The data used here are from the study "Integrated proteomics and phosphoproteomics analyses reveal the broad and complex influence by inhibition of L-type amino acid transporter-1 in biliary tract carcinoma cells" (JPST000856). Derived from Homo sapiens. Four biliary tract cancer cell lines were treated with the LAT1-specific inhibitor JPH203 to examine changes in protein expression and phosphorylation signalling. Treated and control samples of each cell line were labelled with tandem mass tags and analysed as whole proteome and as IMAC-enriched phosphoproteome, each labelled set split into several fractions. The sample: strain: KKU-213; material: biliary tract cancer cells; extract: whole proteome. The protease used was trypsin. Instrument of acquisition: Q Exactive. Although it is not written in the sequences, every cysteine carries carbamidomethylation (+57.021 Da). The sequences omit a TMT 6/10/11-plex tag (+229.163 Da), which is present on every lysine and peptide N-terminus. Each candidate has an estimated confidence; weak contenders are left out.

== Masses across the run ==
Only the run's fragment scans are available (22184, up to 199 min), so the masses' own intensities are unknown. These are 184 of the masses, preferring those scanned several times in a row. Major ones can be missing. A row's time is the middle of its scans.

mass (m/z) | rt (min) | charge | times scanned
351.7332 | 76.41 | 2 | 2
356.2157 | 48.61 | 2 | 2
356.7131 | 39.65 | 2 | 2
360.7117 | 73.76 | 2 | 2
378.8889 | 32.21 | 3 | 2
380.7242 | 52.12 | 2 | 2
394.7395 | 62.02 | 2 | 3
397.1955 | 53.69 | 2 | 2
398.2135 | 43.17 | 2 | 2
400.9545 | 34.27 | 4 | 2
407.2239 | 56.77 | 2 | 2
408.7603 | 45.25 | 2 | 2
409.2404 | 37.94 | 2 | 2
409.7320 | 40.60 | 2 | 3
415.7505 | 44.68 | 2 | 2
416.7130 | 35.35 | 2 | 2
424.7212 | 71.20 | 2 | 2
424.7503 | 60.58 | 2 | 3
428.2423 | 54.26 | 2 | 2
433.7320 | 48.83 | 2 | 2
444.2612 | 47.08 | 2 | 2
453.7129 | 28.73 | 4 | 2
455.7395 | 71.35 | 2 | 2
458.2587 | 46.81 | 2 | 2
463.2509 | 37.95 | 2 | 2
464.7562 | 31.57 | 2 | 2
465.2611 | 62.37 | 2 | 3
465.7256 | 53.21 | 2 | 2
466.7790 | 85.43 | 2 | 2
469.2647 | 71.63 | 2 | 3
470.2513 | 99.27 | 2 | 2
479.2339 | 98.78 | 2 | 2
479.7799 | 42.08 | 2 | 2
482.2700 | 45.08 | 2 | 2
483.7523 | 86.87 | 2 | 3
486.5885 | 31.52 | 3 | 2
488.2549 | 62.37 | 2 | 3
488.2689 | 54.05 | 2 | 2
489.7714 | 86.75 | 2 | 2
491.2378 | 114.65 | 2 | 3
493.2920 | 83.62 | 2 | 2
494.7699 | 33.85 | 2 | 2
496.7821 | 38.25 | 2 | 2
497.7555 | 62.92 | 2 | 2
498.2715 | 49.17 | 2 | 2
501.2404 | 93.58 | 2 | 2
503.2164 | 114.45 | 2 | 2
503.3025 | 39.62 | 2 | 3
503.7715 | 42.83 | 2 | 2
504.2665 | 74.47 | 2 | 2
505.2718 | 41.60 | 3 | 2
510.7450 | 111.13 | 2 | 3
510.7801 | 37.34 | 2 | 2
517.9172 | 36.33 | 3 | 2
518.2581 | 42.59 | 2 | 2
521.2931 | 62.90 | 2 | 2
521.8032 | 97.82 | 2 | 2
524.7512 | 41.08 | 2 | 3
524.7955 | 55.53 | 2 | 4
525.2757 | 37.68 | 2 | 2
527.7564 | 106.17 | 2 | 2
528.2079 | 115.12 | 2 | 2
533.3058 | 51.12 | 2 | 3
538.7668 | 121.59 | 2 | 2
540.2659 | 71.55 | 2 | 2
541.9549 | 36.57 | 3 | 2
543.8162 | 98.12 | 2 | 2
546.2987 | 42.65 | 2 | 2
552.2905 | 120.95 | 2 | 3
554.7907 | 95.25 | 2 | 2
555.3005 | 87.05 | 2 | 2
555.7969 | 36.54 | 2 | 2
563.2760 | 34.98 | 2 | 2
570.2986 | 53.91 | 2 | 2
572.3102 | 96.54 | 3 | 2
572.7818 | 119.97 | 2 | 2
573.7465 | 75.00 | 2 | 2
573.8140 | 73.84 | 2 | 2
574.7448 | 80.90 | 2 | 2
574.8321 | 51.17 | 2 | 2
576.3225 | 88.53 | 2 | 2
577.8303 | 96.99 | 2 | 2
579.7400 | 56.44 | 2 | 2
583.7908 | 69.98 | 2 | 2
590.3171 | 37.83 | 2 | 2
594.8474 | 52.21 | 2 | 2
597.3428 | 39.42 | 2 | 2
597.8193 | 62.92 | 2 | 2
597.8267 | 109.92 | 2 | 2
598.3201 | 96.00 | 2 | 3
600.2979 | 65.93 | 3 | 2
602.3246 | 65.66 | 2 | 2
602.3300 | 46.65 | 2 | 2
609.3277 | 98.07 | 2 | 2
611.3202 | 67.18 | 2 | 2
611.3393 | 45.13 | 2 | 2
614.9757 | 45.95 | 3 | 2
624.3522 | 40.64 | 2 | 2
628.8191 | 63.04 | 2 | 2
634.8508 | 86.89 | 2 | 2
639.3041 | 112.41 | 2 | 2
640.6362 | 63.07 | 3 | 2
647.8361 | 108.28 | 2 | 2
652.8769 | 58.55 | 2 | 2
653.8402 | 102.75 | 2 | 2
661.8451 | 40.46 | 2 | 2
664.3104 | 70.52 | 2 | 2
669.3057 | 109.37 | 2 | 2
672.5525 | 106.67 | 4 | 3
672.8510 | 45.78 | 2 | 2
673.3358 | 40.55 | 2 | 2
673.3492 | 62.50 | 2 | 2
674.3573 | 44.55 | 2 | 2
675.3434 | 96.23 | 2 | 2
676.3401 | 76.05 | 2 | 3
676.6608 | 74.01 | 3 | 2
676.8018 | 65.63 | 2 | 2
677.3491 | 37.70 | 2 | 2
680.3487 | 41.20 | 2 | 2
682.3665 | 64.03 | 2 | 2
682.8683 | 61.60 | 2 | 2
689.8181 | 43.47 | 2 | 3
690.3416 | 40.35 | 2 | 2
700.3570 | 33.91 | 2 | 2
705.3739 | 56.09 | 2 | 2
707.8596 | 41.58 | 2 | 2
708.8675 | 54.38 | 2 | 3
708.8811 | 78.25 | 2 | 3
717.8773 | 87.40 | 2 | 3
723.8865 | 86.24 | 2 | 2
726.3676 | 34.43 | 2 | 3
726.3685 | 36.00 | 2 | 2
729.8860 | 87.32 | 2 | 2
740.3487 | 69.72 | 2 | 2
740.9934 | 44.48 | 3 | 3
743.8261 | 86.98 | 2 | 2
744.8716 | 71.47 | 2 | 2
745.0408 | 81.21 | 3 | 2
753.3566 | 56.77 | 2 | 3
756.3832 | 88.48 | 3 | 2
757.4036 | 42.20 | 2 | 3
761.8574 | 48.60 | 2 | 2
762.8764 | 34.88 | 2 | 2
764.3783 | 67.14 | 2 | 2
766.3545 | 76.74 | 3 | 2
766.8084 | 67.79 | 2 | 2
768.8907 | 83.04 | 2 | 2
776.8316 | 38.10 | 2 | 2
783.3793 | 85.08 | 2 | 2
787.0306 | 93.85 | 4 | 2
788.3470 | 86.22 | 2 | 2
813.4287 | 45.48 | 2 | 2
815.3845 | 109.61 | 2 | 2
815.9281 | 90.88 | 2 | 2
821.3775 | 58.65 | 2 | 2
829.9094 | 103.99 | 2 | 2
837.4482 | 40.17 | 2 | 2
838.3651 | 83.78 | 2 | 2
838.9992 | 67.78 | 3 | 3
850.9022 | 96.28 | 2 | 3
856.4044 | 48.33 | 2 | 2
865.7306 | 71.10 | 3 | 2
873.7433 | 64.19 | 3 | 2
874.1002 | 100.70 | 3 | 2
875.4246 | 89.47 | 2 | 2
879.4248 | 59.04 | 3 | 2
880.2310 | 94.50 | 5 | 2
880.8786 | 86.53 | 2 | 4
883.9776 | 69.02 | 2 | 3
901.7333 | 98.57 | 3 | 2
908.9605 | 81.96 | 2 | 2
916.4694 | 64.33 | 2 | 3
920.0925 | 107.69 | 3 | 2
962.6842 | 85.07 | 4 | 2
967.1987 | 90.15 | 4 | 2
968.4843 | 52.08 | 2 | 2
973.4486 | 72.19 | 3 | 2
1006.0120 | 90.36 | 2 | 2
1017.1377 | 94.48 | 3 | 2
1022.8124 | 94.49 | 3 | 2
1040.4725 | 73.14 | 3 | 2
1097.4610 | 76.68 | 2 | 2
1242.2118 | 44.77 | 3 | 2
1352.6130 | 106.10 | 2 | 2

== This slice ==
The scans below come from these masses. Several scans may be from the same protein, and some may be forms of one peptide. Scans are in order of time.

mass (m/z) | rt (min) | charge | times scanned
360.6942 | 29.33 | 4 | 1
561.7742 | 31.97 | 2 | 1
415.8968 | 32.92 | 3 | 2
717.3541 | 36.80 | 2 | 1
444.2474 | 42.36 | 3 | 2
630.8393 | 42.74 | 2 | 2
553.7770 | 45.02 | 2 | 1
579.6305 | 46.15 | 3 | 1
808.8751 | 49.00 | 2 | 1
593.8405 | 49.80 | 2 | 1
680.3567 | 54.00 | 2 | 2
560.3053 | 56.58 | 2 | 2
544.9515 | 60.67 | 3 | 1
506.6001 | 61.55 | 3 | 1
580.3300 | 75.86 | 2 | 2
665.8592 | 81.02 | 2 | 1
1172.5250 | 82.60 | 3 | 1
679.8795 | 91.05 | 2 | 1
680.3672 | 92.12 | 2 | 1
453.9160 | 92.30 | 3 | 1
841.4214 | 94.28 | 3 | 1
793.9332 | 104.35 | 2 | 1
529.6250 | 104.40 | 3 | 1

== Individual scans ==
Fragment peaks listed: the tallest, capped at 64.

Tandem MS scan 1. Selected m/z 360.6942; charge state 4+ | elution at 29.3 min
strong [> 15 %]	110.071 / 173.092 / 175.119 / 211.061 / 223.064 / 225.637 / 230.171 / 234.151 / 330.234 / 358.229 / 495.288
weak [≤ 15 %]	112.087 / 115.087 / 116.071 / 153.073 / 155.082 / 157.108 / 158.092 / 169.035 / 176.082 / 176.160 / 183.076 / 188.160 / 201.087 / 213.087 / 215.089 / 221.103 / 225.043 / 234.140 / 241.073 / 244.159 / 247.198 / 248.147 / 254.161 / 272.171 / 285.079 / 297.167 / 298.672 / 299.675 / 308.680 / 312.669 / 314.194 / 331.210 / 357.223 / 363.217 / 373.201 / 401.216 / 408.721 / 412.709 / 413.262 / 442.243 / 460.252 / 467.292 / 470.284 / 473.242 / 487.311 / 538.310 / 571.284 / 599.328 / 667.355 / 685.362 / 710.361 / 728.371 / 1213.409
Fragment annotation: 110.071 = immonium H; 112.087 = immonium R-NH3; 157.108 = y(1)-H2O; 158.092 = y(1)-NH3; 173.092 = int. EA-CO; 175.119 = y(1); 183.076 = int. EA-H2O; 201.087 = int. EA; 230.171 = tag ion; 244.159 = y(4)++; 248.147 = b(2)++; 299.675 = y(5)-H2O++; 308.680 = y(5)++; 312.669 = b(3)++; 314.194 = y(2)-NH3; 330.234 = a(1); 358.229 = b(1); 373.201 = y(6)++; 408.721 = y(7)++; 412.709 = b(5)++; 413.262 = y(3)-NH3; 442.243 = int. EGVR; 467.292 = a(2); 470.284 = y(4)-NH3; 473.242 = y(8)++; 487.311 = y(4); 495.288 = b(2); 599.328 = y(5)-NH3; 728.371 = y(6)-NH3
Assignment: QHEAEEGVRR
Probability correct: 0.99

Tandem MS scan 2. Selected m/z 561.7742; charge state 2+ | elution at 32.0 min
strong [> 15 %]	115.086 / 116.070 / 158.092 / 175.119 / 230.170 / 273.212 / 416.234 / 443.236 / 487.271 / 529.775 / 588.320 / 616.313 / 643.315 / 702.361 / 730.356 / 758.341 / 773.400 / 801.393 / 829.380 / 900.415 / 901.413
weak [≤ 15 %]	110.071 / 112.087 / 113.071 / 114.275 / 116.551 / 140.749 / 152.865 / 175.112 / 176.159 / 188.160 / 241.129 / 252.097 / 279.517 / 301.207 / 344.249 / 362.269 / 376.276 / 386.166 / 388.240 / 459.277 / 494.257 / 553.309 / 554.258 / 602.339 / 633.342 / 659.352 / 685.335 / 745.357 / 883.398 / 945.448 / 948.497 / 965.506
Fragment annotation: 112.087 = immonium R-NH3; 158.092 = y(1)-NH3; 175.119 = y(1); 230.170 = tag ion; 273.212 = a(1); 301.207 = b(1); 386.166 = int. AENA; 388.240 = a(2); 416.234 = b(2); 443.236 = y(4)-CH4SO; 459.277 = a(3); 487.271 = b(3); 529.775 = parent-CH4SO++; 588.320 = a(4); 616.313 = b(4); 643.315 = y(6)-CH4SO; 702.361 = a(5); 730.356 = b(5); 758.341 = y(7)-CH4SO; 773.400 = a(6); 801.393 = b(6)
Assignment: ADAENAM(+15.99)R
Probability correct: 0.99

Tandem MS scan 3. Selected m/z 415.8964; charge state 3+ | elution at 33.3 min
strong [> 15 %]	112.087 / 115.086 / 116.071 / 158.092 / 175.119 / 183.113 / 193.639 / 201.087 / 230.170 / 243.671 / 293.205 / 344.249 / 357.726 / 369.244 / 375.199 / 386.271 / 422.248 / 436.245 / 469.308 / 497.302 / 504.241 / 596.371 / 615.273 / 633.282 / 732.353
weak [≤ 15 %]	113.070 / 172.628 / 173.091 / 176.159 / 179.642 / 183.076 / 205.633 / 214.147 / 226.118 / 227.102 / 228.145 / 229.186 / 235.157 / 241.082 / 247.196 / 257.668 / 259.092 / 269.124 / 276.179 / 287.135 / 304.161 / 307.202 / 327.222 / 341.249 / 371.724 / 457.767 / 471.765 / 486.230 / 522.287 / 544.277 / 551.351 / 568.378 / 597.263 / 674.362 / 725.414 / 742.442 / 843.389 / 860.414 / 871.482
Fragment annotation: 112.087 = immonium R-NH3; 158.092 = y(1)-NH3; 173.091 = int. EA-CO; 175.119 = y(1); 183.076 = int. EA-H2O; 193.639 = b(1)++; 201.087 = int. EA; 230.170 = tag ion; 241.082 = int. EE-H2O; 257.668 = b(2)++; 259.092 = int. EE; 287.135 = y(2)-NH3; 304.161 = y(2); 307.202 = b(3)++; 371.724 = b(4)++; 375.199 = y(3); 386.271 = b(1); 436.245 = b(5)++; 471.765 = b(6)++; 486.230 = y(4)-H2O; 497.302 = b(2)-NH3; 504.241 = y(4); 596.371 = b(3)-NH3; 615.273 = y(5)-H2O; 633.282 = y(5); 725.414 = b(4)-NH3; 732.353 = y(6); 742.442 = b(4); 843.389 = y(7)-NH3; 860.414 = y(7); 871.482 = b(5)
Assignment: RQVEEAER
Probability correct: 0.99

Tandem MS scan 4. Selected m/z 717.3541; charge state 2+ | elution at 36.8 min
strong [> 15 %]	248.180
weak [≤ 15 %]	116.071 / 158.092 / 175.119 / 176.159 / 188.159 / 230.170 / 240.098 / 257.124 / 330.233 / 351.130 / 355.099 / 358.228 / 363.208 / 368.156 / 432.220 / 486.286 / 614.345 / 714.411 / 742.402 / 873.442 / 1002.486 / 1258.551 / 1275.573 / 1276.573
Fragment annotation: 158.092 = y(1)-NH3; 175.119 = y(1); 230.170 = tag ion; 330.233 = a(1); 358.228 = b(1); 432.220 = y(3); 486.286 = b(2); 614.345 = b(3); 714.411 = a(4); 742.402 = b(4); 873.442 = b(5); 1002.486 = b(6)
Assignment: QQQQMEQER
Probability correct: 0.99

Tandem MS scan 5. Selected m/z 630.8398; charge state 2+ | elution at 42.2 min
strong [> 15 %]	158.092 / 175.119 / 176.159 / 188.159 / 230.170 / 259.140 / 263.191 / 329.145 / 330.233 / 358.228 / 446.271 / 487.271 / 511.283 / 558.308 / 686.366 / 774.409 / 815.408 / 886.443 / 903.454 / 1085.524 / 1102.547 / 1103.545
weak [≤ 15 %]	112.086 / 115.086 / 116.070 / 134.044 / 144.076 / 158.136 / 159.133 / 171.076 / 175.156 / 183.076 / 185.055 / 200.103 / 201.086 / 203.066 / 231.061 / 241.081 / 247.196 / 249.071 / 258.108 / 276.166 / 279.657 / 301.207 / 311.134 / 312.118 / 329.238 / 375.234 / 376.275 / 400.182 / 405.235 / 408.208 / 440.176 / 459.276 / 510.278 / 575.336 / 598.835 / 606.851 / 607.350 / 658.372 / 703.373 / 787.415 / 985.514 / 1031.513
Fragment annotation: 112.086 = immonium R-NH3; 158.092 = y(1)-NH3; 175.119 = y(1); 183.076 = int. EA-H2O; 200.103 = int. AQ; 201.086 = int. EA; 230.170 = tag ion; 258.108 = int. QE; 259.140 = y(2)-NH3; 276.166 = y(2); 311.134 = int. EAQ-H2O; 329.145 = int. EAQ; 330.233 = a(1); 358.228 = b(1); 375.234 = y(3); 400.182 = int. AQEA; 446.271 = y(4); 459.276 = a(2); 487.271 = b(2); 558.308 = b(3); 658.372 = a(4); 686.366 = b(4); 703.373 = y(6); 774.409 = y(7); 787.415 = a(5); 815.408 = b(5); 886.443 = b(6); 903.454 = y(8); 985.514 = b(7)
Assignment: QEAQEAVTR
Probability correct: 0.99

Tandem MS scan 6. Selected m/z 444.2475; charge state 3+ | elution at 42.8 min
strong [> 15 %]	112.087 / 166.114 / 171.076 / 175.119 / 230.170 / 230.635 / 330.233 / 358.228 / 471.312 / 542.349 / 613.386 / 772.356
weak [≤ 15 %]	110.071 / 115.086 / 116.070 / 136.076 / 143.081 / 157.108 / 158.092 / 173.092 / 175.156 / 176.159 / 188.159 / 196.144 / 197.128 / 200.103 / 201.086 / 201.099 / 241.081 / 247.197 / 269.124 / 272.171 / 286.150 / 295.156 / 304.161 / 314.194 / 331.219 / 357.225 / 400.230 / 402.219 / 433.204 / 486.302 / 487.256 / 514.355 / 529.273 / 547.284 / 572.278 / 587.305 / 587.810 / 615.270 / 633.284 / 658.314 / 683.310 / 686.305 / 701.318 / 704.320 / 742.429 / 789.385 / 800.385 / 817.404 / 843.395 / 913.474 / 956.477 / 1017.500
Fragment annotation: 112.087 = immonium R-NH3; 115.086 = int. AA-CO; 143.081 = int. AA; 157.108 = y(1)-H2O; 158.092 = y(1)-NH3; 166.114 = y(2)++; 173.092 = int. AE-CO; 175.119 = y(1); 201.086 = int. AE; 230.170 = tag ion; 230.635 = y(3)++; 286.150 = y(4)-H2O++; 295.156 = y(4)++; 314.194 = y(2)-NH3; 330.233 = a(1); 331.219 = y(2); 358.228 = b(1); 471.312 = b(2); 487.256 = y(8)++; 514.355 = a(3); 542.349 = b(3); 572.278 = y(4)-NH3; 613.386 = b(4); 701.318 = y(5)-NH3; 742.429 = b(5); 772.356 = y(6)-NH3; 789.385 = y(6); 843.395 = y(7)-NH3; 956.477 = y(8)-NH3
Assignment: QLAAEEERR
Probability correct: 0.99

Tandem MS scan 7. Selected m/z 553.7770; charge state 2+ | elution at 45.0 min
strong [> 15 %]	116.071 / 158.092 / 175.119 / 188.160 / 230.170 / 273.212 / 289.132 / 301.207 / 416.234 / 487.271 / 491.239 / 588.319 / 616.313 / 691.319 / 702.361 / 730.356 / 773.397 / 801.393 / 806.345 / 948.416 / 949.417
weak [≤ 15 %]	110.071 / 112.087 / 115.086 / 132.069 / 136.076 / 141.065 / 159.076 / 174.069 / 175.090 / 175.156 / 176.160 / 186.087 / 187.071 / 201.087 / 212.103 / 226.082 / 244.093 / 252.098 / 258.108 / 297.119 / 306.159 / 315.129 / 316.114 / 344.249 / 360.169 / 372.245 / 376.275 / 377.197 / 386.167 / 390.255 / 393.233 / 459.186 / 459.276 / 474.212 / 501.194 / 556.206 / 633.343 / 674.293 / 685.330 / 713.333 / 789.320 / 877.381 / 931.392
Relative to scan 2, the neutral mass is about 15.99 Da lighter. Shared peaks include scan 2's b(1), b(2), b(3), b(4), b(5), b(6) and y(1).
Fragment annotation: 112.087 = immonium R-NH3; 158.092 = y(1)-NH3; 159.076 = int. DA-CO; 175.119 = y(1); 186.087 = int. NA; 187.071 = int. DA; 201.087 = int. AE; 226.082 = int. EN-H2O; 230.170 = tag ion; 244.093 = int. EN; 273.212 = a(1); 289.132 = y(2)-NH3; 297.119 = int. AEN-H2O; 301.207 = b(1); 306.159 = y(2); 315.129 = int. AEN; 316.114 = int. DAE; 360.169 = y(3)-NH3; 377.197 = y(3); 386.167 = int. AENA; 416.234 = b(2); 459.276 = a(3); 474.212 = y(4)-NH3; 487.271 = b(3); 491.239 = y(4); 588.319 = a(4); 616.313 = b(4); 674.293 = y(6)-NH3; 691.319 = y(6); 702.361 = a(5); 713.333 = b(5)-NH3; 730.356 = b(5); 773.397 = a(6); 789.320 = y(7)-NH3; 801.393 = b(6); 806.345 = y(7)
Assignment: ADAENAMR
Probability correct: 0.99

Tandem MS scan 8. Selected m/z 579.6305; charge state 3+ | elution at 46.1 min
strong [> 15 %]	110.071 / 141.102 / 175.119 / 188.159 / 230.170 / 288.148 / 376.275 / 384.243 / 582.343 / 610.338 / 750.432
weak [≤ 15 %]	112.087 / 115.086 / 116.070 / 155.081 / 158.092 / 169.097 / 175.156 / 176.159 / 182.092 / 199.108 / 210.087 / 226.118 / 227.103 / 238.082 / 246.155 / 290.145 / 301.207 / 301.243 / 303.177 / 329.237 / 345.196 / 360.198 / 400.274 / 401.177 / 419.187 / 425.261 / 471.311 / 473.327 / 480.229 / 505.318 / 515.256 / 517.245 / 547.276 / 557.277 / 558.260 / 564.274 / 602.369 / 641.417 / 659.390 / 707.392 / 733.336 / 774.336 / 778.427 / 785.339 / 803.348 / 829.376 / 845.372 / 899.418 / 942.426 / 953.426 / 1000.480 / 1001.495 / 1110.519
Fragment annotation: 112.087 = immonium R-NH3; 158.092 = y(1)-NH3; 175.119 = y(1); 230.170 = tag ion; 288.148 = y(4)++; 290.145 = y(2); 384.243 = b(2); 401.177 = int. DER; 480.229 = y(8)++; 557.277 = y(4)-H2O; 558.260 = y(4)-NH3; 564.274 = y(10)++; 582.343 = a(4); 610.338 = b(4); 707.392 = b(5); 750.432 = a(6); 774.336 = y(6)-NH3; 778.427 = b(6); 845.372 = y(7)-NH3; 942.426 = y(8)-NH3; 1110.519 = y(10)-NH3
Assignment: PGPEPAPATDERDR
Probability correct: 0.99

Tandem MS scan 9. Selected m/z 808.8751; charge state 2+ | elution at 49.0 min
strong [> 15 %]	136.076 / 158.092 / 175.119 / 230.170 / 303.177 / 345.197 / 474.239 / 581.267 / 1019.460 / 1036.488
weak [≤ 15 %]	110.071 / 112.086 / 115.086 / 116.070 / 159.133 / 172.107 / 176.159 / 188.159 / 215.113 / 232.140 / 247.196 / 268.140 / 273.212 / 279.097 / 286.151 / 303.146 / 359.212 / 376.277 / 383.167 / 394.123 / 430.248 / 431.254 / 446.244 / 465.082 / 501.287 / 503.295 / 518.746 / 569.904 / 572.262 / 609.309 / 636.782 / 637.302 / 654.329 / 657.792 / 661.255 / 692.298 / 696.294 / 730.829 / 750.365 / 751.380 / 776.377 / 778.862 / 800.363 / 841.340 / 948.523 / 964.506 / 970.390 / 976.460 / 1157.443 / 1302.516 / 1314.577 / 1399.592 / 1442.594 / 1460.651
Fragment annotation: 112.086 = immonium R-NH3; 136.076 = immonium Y; 158.092 = y(1)-NH3; 175.119 = y(1); 215.113 = y(2)-NH3; 230.170 = tag ion; 232.140 = y(2); 279.097 = int. DY; 286.151 = y(3)-NH3; 303.177 = y(3); 345.197 = b(1); 394.123 = int. DYD; 446.244 = a(2); 474.239 = b(2); 518.746 = b(6)++; 572.262 = y(9)++; 581.267 = y(5); 609.309 = a(3); 636.782 = y(10)++; 637.302 = b(3); 657.792 = b(8)++; 696.294 = y(6); 776.377 = b(4)-NH3; 800.363 = parent-NH3++; 1019.460 = b(6)-NH3; 1036.488 = b(6); 1314.577 = b(8)
Assignment: DEYRQDYDAGR
Probability correct: 0.99

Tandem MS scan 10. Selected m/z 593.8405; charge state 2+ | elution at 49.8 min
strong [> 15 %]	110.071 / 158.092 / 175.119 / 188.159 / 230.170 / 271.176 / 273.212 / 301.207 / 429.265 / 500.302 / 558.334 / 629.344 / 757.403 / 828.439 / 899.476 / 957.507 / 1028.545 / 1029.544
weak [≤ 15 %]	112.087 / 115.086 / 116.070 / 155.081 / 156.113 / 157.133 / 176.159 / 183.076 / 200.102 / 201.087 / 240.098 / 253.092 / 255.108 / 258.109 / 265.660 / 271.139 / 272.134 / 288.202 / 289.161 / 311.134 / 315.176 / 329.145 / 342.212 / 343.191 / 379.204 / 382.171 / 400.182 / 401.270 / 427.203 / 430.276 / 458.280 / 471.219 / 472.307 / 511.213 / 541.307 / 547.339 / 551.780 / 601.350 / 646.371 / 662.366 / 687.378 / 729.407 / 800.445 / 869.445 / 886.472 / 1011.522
Fragment annotation: 112.087 = immonium R-NH3; 158.092 = y(1)-NH3; 175.119 = y(1); 183.076 = int. AE-H2O; 200.102 = int. QA; 201.087 = int. AE; 230.170 = tag ion; 240.098 = int. EQ-H2O; 258.109 = int. EQ; 271.139 = int. QAA; 271.176 = y(2)-NH3; 273.212 = a(1); 288.202 = y(2); 301.207 = b(1); 311.134 = int. QAE-H2O; 329.145 = int. QAE; 342.212 = y(3)-NH3; 400.182 = int. AEQA; 401.270 = a(2); 429.265 = b(2); 430.276 = y(4); 472.307 = a(3); 500.302 = b(3); 541.307 = y(5)-NH3; 558.334 = y(5); 601.350 = a(4); 629.344 = b(4); 687.378 = y(6); 729.407 = a(5); 757.403 = b(5); 800.445 = a(6); 828.439 = b(6); 869.445 = y(8)-NH3; 886.472 = y(8); 899.476 = b(7)
Assignment: AQAEQAALR
Probability correct: 0.99

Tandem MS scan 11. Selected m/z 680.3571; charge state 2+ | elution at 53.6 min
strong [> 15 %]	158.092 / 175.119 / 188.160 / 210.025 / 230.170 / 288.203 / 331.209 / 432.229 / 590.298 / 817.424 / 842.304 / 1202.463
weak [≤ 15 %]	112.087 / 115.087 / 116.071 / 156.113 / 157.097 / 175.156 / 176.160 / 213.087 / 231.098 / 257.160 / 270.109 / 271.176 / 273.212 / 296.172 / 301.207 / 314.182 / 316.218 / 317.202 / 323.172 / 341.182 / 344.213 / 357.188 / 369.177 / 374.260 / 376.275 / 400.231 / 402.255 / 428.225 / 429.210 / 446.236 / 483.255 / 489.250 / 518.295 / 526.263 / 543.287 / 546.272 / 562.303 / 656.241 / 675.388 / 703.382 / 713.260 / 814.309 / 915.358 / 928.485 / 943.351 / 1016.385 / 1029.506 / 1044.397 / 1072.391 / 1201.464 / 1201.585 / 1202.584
Fragment annotation: 112.087 = immonium R-NH3; 157.097 = int. GV; 158.092 = y(1)-NH3; 175.119 = y(1); 213.087 = int. PN(+0.98); 230.170 = tag ion; 257.160 = y(2)-NH3; 270.109 = int. PN(+0.98)G; 314.182 = y(3)-NH3; 317.202 = b(1); 331.209 = y(3); 369.177 = int. PN(+0.98)GV; 428.225 = y(4)-H2O; 429.210 = y(4)-NH3; 432.229 = b(2); 446.236 = y(4); 489.250 = b(3); 526.263 = y(5)-NH3; 543.287 = y(5); 562.303 = a(4); 590.298 = b(4); 675.388 = a(5); 703.382 = b(5); 817.424 = b(6); 928.485 = y(9); 1029.506 = b(8)
Assignment: SDGTLNPN(+0.98)GVR
Probability correct: 0.99

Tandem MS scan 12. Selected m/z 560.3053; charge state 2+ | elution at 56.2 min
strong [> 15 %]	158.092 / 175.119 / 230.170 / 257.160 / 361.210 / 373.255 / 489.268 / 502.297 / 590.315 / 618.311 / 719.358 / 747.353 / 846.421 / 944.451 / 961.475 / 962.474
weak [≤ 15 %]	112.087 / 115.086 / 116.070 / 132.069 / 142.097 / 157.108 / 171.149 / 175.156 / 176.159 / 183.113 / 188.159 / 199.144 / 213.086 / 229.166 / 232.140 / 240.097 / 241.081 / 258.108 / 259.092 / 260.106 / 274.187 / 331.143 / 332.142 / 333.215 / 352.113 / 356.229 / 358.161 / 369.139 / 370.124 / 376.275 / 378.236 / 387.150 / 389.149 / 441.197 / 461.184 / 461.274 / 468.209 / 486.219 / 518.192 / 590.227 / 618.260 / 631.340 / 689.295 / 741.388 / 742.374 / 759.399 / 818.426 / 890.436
Fragment annotation: 112.087 = immonium R-NH3; 157.108 = y(1)-H2O; 158.092 = y(1)-NH3; 171.149 = int. VV-CO; 175.119 = y(1); 199.144 = int. VV; 230.170 = tag ion; 240.097 = int. QE-H2O; 241.081 = int. EE-H2O; 257.160 = y(2)-NH3; 258.108 = int. QE; 259.092 = int. EE; 274.187 = y(2); 333.215 = a(1); 356.229 = y(3)-NH3; 358.161 = int. EEV; 361.210 = b(1); 369.139 = int. QEE-H2O; 373.255 = y(3); 387.150 = int. QEE; 461.274 = a(2); 486.219 = int. QEEV; 489.268 = b(2); 502.297 = y(4); 590.315 = a(3); 618.311 = b(3); 631.340 = y(5); 719.358 = a(4); 741.388 = y(6)-H2O; 742.374 = y(6)-NH3; 747.353 = b(4); 759.399 = y(6); 818.426 = a(5); 846.421 = b(5)
Assignment: MQEEVVR
Probability correct: 0.99

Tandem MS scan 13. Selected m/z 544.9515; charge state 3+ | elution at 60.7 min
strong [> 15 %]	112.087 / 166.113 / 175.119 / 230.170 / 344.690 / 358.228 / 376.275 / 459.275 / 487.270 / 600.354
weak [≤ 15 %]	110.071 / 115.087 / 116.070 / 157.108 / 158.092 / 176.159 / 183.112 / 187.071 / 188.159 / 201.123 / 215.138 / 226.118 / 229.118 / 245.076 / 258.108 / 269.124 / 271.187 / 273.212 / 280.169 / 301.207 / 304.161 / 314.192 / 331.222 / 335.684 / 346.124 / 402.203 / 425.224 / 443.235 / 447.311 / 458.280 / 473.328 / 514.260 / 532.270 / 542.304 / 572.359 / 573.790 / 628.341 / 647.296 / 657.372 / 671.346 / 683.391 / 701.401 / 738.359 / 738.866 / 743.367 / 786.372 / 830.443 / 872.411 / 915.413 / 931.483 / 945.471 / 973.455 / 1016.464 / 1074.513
Fragment annotation: none
Assignment: no peptide assigned

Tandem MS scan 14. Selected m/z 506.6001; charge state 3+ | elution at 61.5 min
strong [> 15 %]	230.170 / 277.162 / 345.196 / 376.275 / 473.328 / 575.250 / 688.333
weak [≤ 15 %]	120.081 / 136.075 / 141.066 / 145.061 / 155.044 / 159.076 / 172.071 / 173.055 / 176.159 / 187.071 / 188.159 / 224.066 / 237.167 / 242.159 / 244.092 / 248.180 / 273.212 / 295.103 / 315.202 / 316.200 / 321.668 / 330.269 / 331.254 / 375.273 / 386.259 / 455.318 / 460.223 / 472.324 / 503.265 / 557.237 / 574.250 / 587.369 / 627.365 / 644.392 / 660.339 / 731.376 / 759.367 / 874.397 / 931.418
Fragment annotation: 145.061 = int. DG-CO; 159.076 = int. AD-CO; 172.071 = int. GN; 173.055 = int. DG; 187.071 = int. AD; 230.170 = tag ion; 237.167 = y(2)++; 244.092 = int. ADG; 345.196 = b(1); 376.275 = y(1); 455.318 = y(2)-H2O; 460.223 = b(2); 473.328 = y(2); 557.237 = b(3)-H2O; 575.250 = b(3); 587.369 = y(3); 627.365 = y(4)-NH3; 644.392 = y(4); 660.339 = a(4); 688.333 = b(4); 731.376 = a(5); 759.367 = b(5); 874.397 = b(6); 931.418 = b(7)
Assignment: N(+0.98)DDIADGNPK
Probability correct: 0.99

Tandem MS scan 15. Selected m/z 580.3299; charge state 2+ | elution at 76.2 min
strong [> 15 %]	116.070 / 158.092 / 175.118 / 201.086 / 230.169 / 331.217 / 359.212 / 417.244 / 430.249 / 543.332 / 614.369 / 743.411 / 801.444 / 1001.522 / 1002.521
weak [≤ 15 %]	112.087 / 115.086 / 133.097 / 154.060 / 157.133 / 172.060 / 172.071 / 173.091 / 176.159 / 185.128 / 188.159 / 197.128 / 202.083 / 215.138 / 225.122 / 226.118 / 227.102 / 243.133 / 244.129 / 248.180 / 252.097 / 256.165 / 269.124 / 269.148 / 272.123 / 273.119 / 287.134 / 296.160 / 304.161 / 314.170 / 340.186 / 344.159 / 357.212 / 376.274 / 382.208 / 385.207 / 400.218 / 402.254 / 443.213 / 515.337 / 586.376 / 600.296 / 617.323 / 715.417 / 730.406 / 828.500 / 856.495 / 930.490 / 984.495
Fragment annotation: 112.087 = immonium R-NH3; 157.133 = int. AI-CO; 158.092 = y(1)-NH3; 173.091 = int. AE-CO; 175.118 = y(1); 185.128 = int. AI; 201.086 = int. AE; 215.138 = int. EL-CO; 225.122 = int. EL-H2O; 230.169 = tag ion; 243.133 = int. EL; 256.165 = int. AIA; 287.134 = y(2)-NH3; 296.160 = int. IAE-H2O; 304.161 = y(2); 314.170 = int. IAE; 331.217 = a(1); 359.212 = b(1); 385.207 = int. AIAE; 400.218 = y(3)-NH3; 402.254 = a(2); 417.244 = y(3); 430.249 = b(2); 443.213 = int. AELE; 515.337 = a(3); 543.332 = b(3); 586.376 = a(4); 600.296 = y(5)-NH3; 614.369 = b(4); 617.323 = y(5); 715.417 = a(5); 730.406 = y(6); 743.411 = b(5); 801.444 = y(7); 828.500 = a(6); 856.495 = b(6)
Assignment: EAIAELER
Probability correct: 0.99

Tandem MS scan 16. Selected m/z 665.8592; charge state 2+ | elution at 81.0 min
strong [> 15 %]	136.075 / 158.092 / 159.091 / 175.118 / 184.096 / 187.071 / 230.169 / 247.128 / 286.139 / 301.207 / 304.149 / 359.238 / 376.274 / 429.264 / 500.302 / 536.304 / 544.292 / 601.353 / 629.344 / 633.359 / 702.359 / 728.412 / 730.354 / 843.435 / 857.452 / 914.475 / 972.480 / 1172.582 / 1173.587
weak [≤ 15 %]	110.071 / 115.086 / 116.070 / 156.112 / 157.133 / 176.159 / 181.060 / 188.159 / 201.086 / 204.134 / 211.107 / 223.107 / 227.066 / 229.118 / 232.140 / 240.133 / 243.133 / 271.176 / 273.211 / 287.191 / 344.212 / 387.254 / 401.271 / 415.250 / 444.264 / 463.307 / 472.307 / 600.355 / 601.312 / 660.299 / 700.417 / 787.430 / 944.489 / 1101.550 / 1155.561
Fragment annotation: 158.092 = y(1)-NH3; 175.118 = y(1); 230.169 = tag ion; 271.176 = y(2)-NH3; 287.191 = b(1); 344.212 = b(2); 359.238 = y(3); 387.254 = a(3); 415.250 = b(3); 544.292 = b(4); 601.312 = b(5); 702.359 = a(6); 730.354 = b(6); 787.430 = y(7); 843.435 = b(7); 944.489 = a(8); 972.480 = b(8)
Assignment: GGAEGELQ(+0.98)ALR
Probability correct: 0.99

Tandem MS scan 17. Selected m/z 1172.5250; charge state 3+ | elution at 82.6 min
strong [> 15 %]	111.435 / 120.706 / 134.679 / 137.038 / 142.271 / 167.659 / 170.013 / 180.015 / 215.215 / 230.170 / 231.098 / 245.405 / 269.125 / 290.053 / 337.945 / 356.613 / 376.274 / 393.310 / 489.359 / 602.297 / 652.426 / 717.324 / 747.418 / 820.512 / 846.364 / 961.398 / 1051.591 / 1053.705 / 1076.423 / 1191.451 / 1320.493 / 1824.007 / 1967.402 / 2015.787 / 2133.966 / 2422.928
Fragment annotation: 230.170 = tag ion; 231.098 = int. TE; 376.274 = y(1); 489.359 = y(2); 602.297 = b(4); 652.426 = y(3); 717.324 = b(5); 820.512 = y(5); 846.364 = b(6); 961.398 = b(7); 1051.591 = y(8); 1076.423 = b(8); 1191.451 = b(9); 1320.493 = b(10)
Assignment: GEADDEDDDEDGQDNQGTVTEGSSPAYLK
Probability correct: 0.90

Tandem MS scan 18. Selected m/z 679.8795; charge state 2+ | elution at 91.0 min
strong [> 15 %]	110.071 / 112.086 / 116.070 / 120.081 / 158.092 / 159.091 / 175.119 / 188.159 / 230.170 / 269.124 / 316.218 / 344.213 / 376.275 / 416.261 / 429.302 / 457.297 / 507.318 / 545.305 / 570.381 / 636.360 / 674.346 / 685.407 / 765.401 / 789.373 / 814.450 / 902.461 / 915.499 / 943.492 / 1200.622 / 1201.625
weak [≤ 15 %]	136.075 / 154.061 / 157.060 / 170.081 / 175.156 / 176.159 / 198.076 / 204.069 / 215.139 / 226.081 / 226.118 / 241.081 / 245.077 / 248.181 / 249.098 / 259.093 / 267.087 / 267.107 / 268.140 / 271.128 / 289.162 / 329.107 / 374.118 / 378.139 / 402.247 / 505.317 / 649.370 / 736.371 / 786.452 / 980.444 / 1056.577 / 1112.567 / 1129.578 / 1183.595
Fragment annotation: 112.086 = immonium R-NH3; 158.092 = y(1)-NH3; 175.119 = y(1); 230.170 = tag ion; 241.081 = int. EE-H2O; 245.077 = int. DE; 259.093 = int. EE; 316.218 = a(1); 344.213 = b(1); 374.118 = int. DEE; 416.261 = y(3); 429.302 = a(2); 457.297 = b(2); 545.305 = y(4); 570.381 = b(3); 674.346 = y(5); 685.407 = b(4); 786.452 = a(5); 789.373 = y(6); 814.450 = b(5); 902.461 = y(7); 915.499 = a(6); 943.492 = b(6); 1056.577 = b(7)
Assignment: NLLDEELQR
Probability correct: 0.99

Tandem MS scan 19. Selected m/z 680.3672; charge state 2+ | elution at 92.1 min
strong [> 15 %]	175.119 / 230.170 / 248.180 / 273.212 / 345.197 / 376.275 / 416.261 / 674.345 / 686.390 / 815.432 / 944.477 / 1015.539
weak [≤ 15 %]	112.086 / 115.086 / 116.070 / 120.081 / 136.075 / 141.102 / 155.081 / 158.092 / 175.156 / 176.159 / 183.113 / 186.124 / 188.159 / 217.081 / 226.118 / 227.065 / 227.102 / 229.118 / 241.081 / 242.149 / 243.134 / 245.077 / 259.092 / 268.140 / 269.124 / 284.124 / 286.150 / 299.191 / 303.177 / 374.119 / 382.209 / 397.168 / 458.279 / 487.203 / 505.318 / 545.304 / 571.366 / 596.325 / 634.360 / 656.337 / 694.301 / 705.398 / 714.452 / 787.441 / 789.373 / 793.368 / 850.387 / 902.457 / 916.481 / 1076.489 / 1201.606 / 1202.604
Relative to scan 18, this peptide measures about 0.98 Da heavier. The peaks in common include that scan's y(1), y(3), y(4), y(5), y(6) and y(7). Moved by the same mass: that scan's b(1) to 345.197, b(2) to 458.279, b(3) to 571.366, b(4) to 686.390, b(5) to 815.432.
Fragment annotation: 112.086 = immonium R-NH3; 158.092 = y(1)-NH3; 175.119 = y(1); 217.081 = int. DE-CO; 227.065 = int. DE-H2O; 229.118 = int. LD; 230.170 = tag ion; 241.081 = int. EE-H2O; 242.149 = int. LQ; 243.134 = int. EL; 245.077 = int. DE; 259.092 = int. EE; 286.150 = y(2)-NH3; 303.177 = y(2); 345.197 = b(1); 374.119 = int. DEE; 416.261 = y(3); 458.279 = b(2); 487.203 = int. LDEE; 545.304 = y(4); 571.366 = b(3); 656.337 = y(5)-H2O; 674.345 = y(5); 686.390 = b(4); 787.441 = a(5); 789.373 = y(6); 815.432 = b(5); 902.457 = y(7); 916.481 = a(6); 944.477 = b(6); 1015.539 = y(8)
Assignment: N(+0.98)LLDEELQR
Probability correct: 0.99

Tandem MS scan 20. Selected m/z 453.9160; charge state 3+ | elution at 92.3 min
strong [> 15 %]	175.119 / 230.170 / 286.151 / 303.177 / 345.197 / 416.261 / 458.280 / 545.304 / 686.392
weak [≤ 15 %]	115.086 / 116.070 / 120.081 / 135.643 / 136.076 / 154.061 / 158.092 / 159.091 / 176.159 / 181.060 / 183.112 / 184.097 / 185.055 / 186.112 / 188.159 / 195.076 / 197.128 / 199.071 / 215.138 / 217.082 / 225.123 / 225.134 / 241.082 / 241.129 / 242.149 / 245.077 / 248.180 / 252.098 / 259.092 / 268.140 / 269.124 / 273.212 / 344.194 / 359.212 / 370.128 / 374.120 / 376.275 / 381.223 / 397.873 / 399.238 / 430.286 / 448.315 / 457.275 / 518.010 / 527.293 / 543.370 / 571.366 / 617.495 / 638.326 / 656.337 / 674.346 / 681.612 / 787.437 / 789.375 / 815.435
Same neutral mass as scan 19, at another charge and at about the same time. Shared peaks include scan 19's b(4), b(5), y(1), y(2), y(3), y(4), y(5) and y(6).
Fragment annotation: 158.092 = y(1)-NH3; 175.119 = y(1); 217.082 = int. DE-CO; 230.170 = tag ion; 241.082 = int. EE-H2O; 242.149 = int. LQ; 245.077 = int. DE; 259.092 = int. EE; 286.151 = y(2)-NH3; 303.177 = y(2); 345.197 = b(1); 374.120 = int. DEE; 399.238 = y(3)-NH3; 416.261 = y(3); 430.286 = a(2); 458.280 = b(2); 527.293 = y(4)-H2O; 543.370 = a(3); 545.304 = y(4); 571.366 = b(3); 656.337 = y(5)-H2O; 674.346 = y(5); 686.392 = b(4); 787.437 = a(5); 789.375 = y(6); 815.435 = b(5)
Assignment: N(+0.98)LLDEELQR
Probability correct: 0.99

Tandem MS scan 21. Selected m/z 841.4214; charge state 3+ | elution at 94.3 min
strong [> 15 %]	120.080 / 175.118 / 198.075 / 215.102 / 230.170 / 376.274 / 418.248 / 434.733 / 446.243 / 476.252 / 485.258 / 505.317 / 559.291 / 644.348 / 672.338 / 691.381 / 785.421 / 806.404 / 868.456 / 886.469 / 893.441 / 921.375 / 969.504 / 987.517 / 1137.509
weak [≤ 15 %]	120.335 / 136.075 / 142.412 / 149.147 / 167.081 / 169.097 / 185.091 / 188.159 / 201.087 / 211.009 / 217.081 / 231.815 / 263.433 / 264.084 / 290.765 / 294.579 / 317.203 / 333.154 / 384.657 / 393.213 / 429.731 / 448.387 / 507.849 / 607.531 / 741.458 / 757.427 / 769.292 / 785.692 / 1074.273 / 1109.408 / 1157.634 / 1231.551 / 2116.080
Fragment annotation: 201.087 = int. AE; 215.102 = int. VD; 217.081 = int. ES; 230.170 = tag ion; 317.203 = b(1); 376.274 = y(1); 418.248 = a(2); 446.243 = b(2); 505.317 = y(2); 644.348 = a(4); 672.338 = b(4); 691.381 = y(4); 757.427 = a(5); 785.421 = b(5); 806.404 = y(5); 868.456 = b(6)-H2O; 886.469 = b(6); 893.441 = y(6); 969.504 = b(7)-H2O; 987.517 = b(7); 1137.509 = y(8)
Assignment: SEPELTTVAEVDESN(+0.98)GEEK
Probability correct: 0.99

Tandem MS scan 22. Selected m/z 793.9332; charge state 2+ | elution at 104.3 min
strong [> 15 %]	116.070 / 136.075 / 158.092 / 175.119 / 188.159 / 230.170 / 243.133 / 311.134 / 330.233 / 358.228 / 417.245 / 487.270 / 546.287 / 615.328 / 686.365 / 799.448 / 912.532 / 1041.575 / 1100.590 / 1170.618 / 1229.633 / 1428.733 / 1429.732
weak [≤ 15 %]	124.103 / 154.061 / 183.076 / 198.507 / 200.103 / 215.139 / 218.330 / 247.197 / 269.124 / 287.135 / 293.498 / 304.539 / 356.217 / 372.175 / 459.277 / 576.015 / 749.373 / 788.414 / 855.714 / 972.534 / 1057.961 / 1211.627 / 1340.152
Fragment annotation: 158.092 = y(1)-NH3; 175.119 = y(1); 200.103 = int. QA; 215.139 = int. LE-CO; 230.170 = tag ion; 243.133 = int. LE; 287.135 = y(2)-NH3; 330.233 = a(1); 356.217 = int. LLE; 358.228 = b(1); 372.175 = int. LEE; 417.245 = y(3); 459.277 = a(2); 487.270 = b(2); 546.287 = y(4); 615.328 = b(3); 686.365 = b(4); 788.414 = y(6); 799.448 = b(5); 912.532 = b(6); 972.534 = y(8); 1041.575 = b(7); 1100.590 = y(9); 1170.618 = b(8); 1211.627 = y(10)-H2O; 1229.633 = y(10)
Assignment: QEQALLEEIER
Probability correct: 0.99

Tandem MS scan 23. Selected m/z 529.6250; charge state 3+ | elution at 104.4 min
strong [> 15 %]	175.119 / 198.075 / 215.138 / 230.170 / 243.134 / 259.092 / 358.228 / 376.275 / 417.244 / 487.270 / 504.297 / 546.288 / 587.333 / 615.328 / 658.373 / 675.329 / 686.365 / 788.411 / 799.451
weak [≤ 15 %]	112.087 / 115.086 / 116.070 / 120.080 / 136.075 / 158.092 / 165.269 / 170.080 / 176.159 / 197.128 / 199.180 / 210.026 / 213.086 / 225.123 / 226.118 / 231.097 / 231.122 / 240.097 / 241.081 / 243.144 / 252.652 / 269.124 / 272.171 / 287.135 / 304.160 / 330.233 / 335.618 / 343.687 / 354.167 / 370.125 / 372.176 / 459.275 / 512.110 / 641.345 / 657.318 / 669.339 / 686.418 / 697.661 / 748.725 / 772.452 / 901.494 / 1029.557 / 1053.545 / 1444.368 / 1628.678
Same neutral mass as scan 22, at another charge and at about the same time. The peaks in common include that scan's b(2), b(3), b(4), b(5), y(1), y(3), y(4) and y(6).
Fragment annotation: 112.087 = immonium R-NH3; 158.092 = y(1)-NH3; 175.119 = y(1); 215.138 = int. LE-CO; 225.123 = int. LE-H2O; 230.170 = tag ion; 231.097 = int. EE-CO; 241.081 = int. EE-H2O; 243.134 = int. LE; 259.092 = int. EE; 287.135 = y(2)-NH3; 304.160 = y(2); 330.233 = a(1); 354.167 = int. LEE-H2O; 358.228 = b(1); 372.176 = int. LEE; 417.244 = y(3); 459.275 = a(2); 487.270 = b(2); 546.288 = y(4); 587.333 = a(3); 615.328 = b(3); 657.318 = y(5)-H2O; 658.373 = a(4); 669.339 = b(4)-NH3; 675.329 = y(5); 686.365 = b(4); 788.411 = y(6); 799.451 = b(5); 901.494 = y(7)
Assignment: QEQALLEEIER
Probability correct: 0.99

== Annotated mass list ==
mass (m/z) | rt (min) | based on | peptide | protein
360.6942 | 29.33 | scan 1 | QHEAEEGVRR | PLEC
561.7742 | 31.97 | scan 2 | ADAENAM(+15.99)R | NCBP2 (or a close relative)
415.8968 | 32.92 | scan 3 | RQVEEAER | PLEC
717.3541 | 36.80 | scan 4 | QQQQMEQER | PLEC
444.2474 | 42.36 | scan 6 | QLAAEEERR | PLEC
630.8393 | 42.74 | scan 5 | QEAQEAVTR | PLEC
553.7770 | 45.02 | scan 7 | ADAENAMR | NCBP2 (or a close relative)
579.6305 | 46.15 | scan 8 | PGPEPAPATDERDR | PLEC
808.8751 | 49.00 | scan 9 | DEYRQDYDAGR | NCBP2
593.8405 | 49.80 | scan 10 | AQAEQAALR | PLEC
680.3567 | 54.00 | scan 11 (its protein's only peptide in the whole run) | SDGTLNPN(+0.98)GVR | AACS (rests on one peptide)
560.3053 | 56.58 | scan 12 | MQEEVVR | PLEC
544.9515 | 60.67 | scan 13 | unknown | -
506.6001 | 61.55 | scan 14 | N(+0.98)DDIADGNPK | PLEC
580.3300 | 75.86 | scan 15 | EAIAELER | PLEC
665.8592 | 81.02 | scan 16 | GGAEGELQ(+0.98)ALR | PLEC
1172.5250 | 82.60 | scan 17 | GEADDEDDDEDGQDNQGTVTEGSSPAYLK | PBRM1
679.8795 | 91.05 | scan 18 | NLLDEELQR | PLEC
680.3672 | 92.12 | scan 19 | N(+0.98)LLDEELQR | PLEC
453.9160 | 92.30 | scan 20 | N(+0.98)LLDEELQR | PLEC
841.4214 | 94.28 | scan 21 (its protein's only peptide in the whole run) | SEPELTTVAEVDESN(+0.98)GEEK | PLEKHA5 (rests on one peptide)
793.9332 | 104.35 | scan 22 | QEQALLEEIER | PLEC
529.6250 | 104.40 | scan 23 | QEQALLEEIER | PLEC

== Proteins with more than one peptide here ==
- Scans 1, 3, 4, 5, 6, 8, 10, 12, 14, 15, 16, 18, 19, 20, 22 and 23: 13 peptides of Plectin (PLEC, Q15149). These scans cover residues 166-179, 259-268, 1000-1008, 1387-1397, 1534-1540, 1606-1616, 2111-2119, 2246-2253, 2287-2295, 2340-2348, 2587-2594, 2674-2682 and 2696-2705 of its 4684 residues.
- Scans 2, 7 and 9: 2 peptides of Nuclear cap-binding protein subunit 2 (NCBP2, P52298). These scans cover residues 92-99 and 136-146 of its 156 residues. 1 of the peptides could also come from a close relative.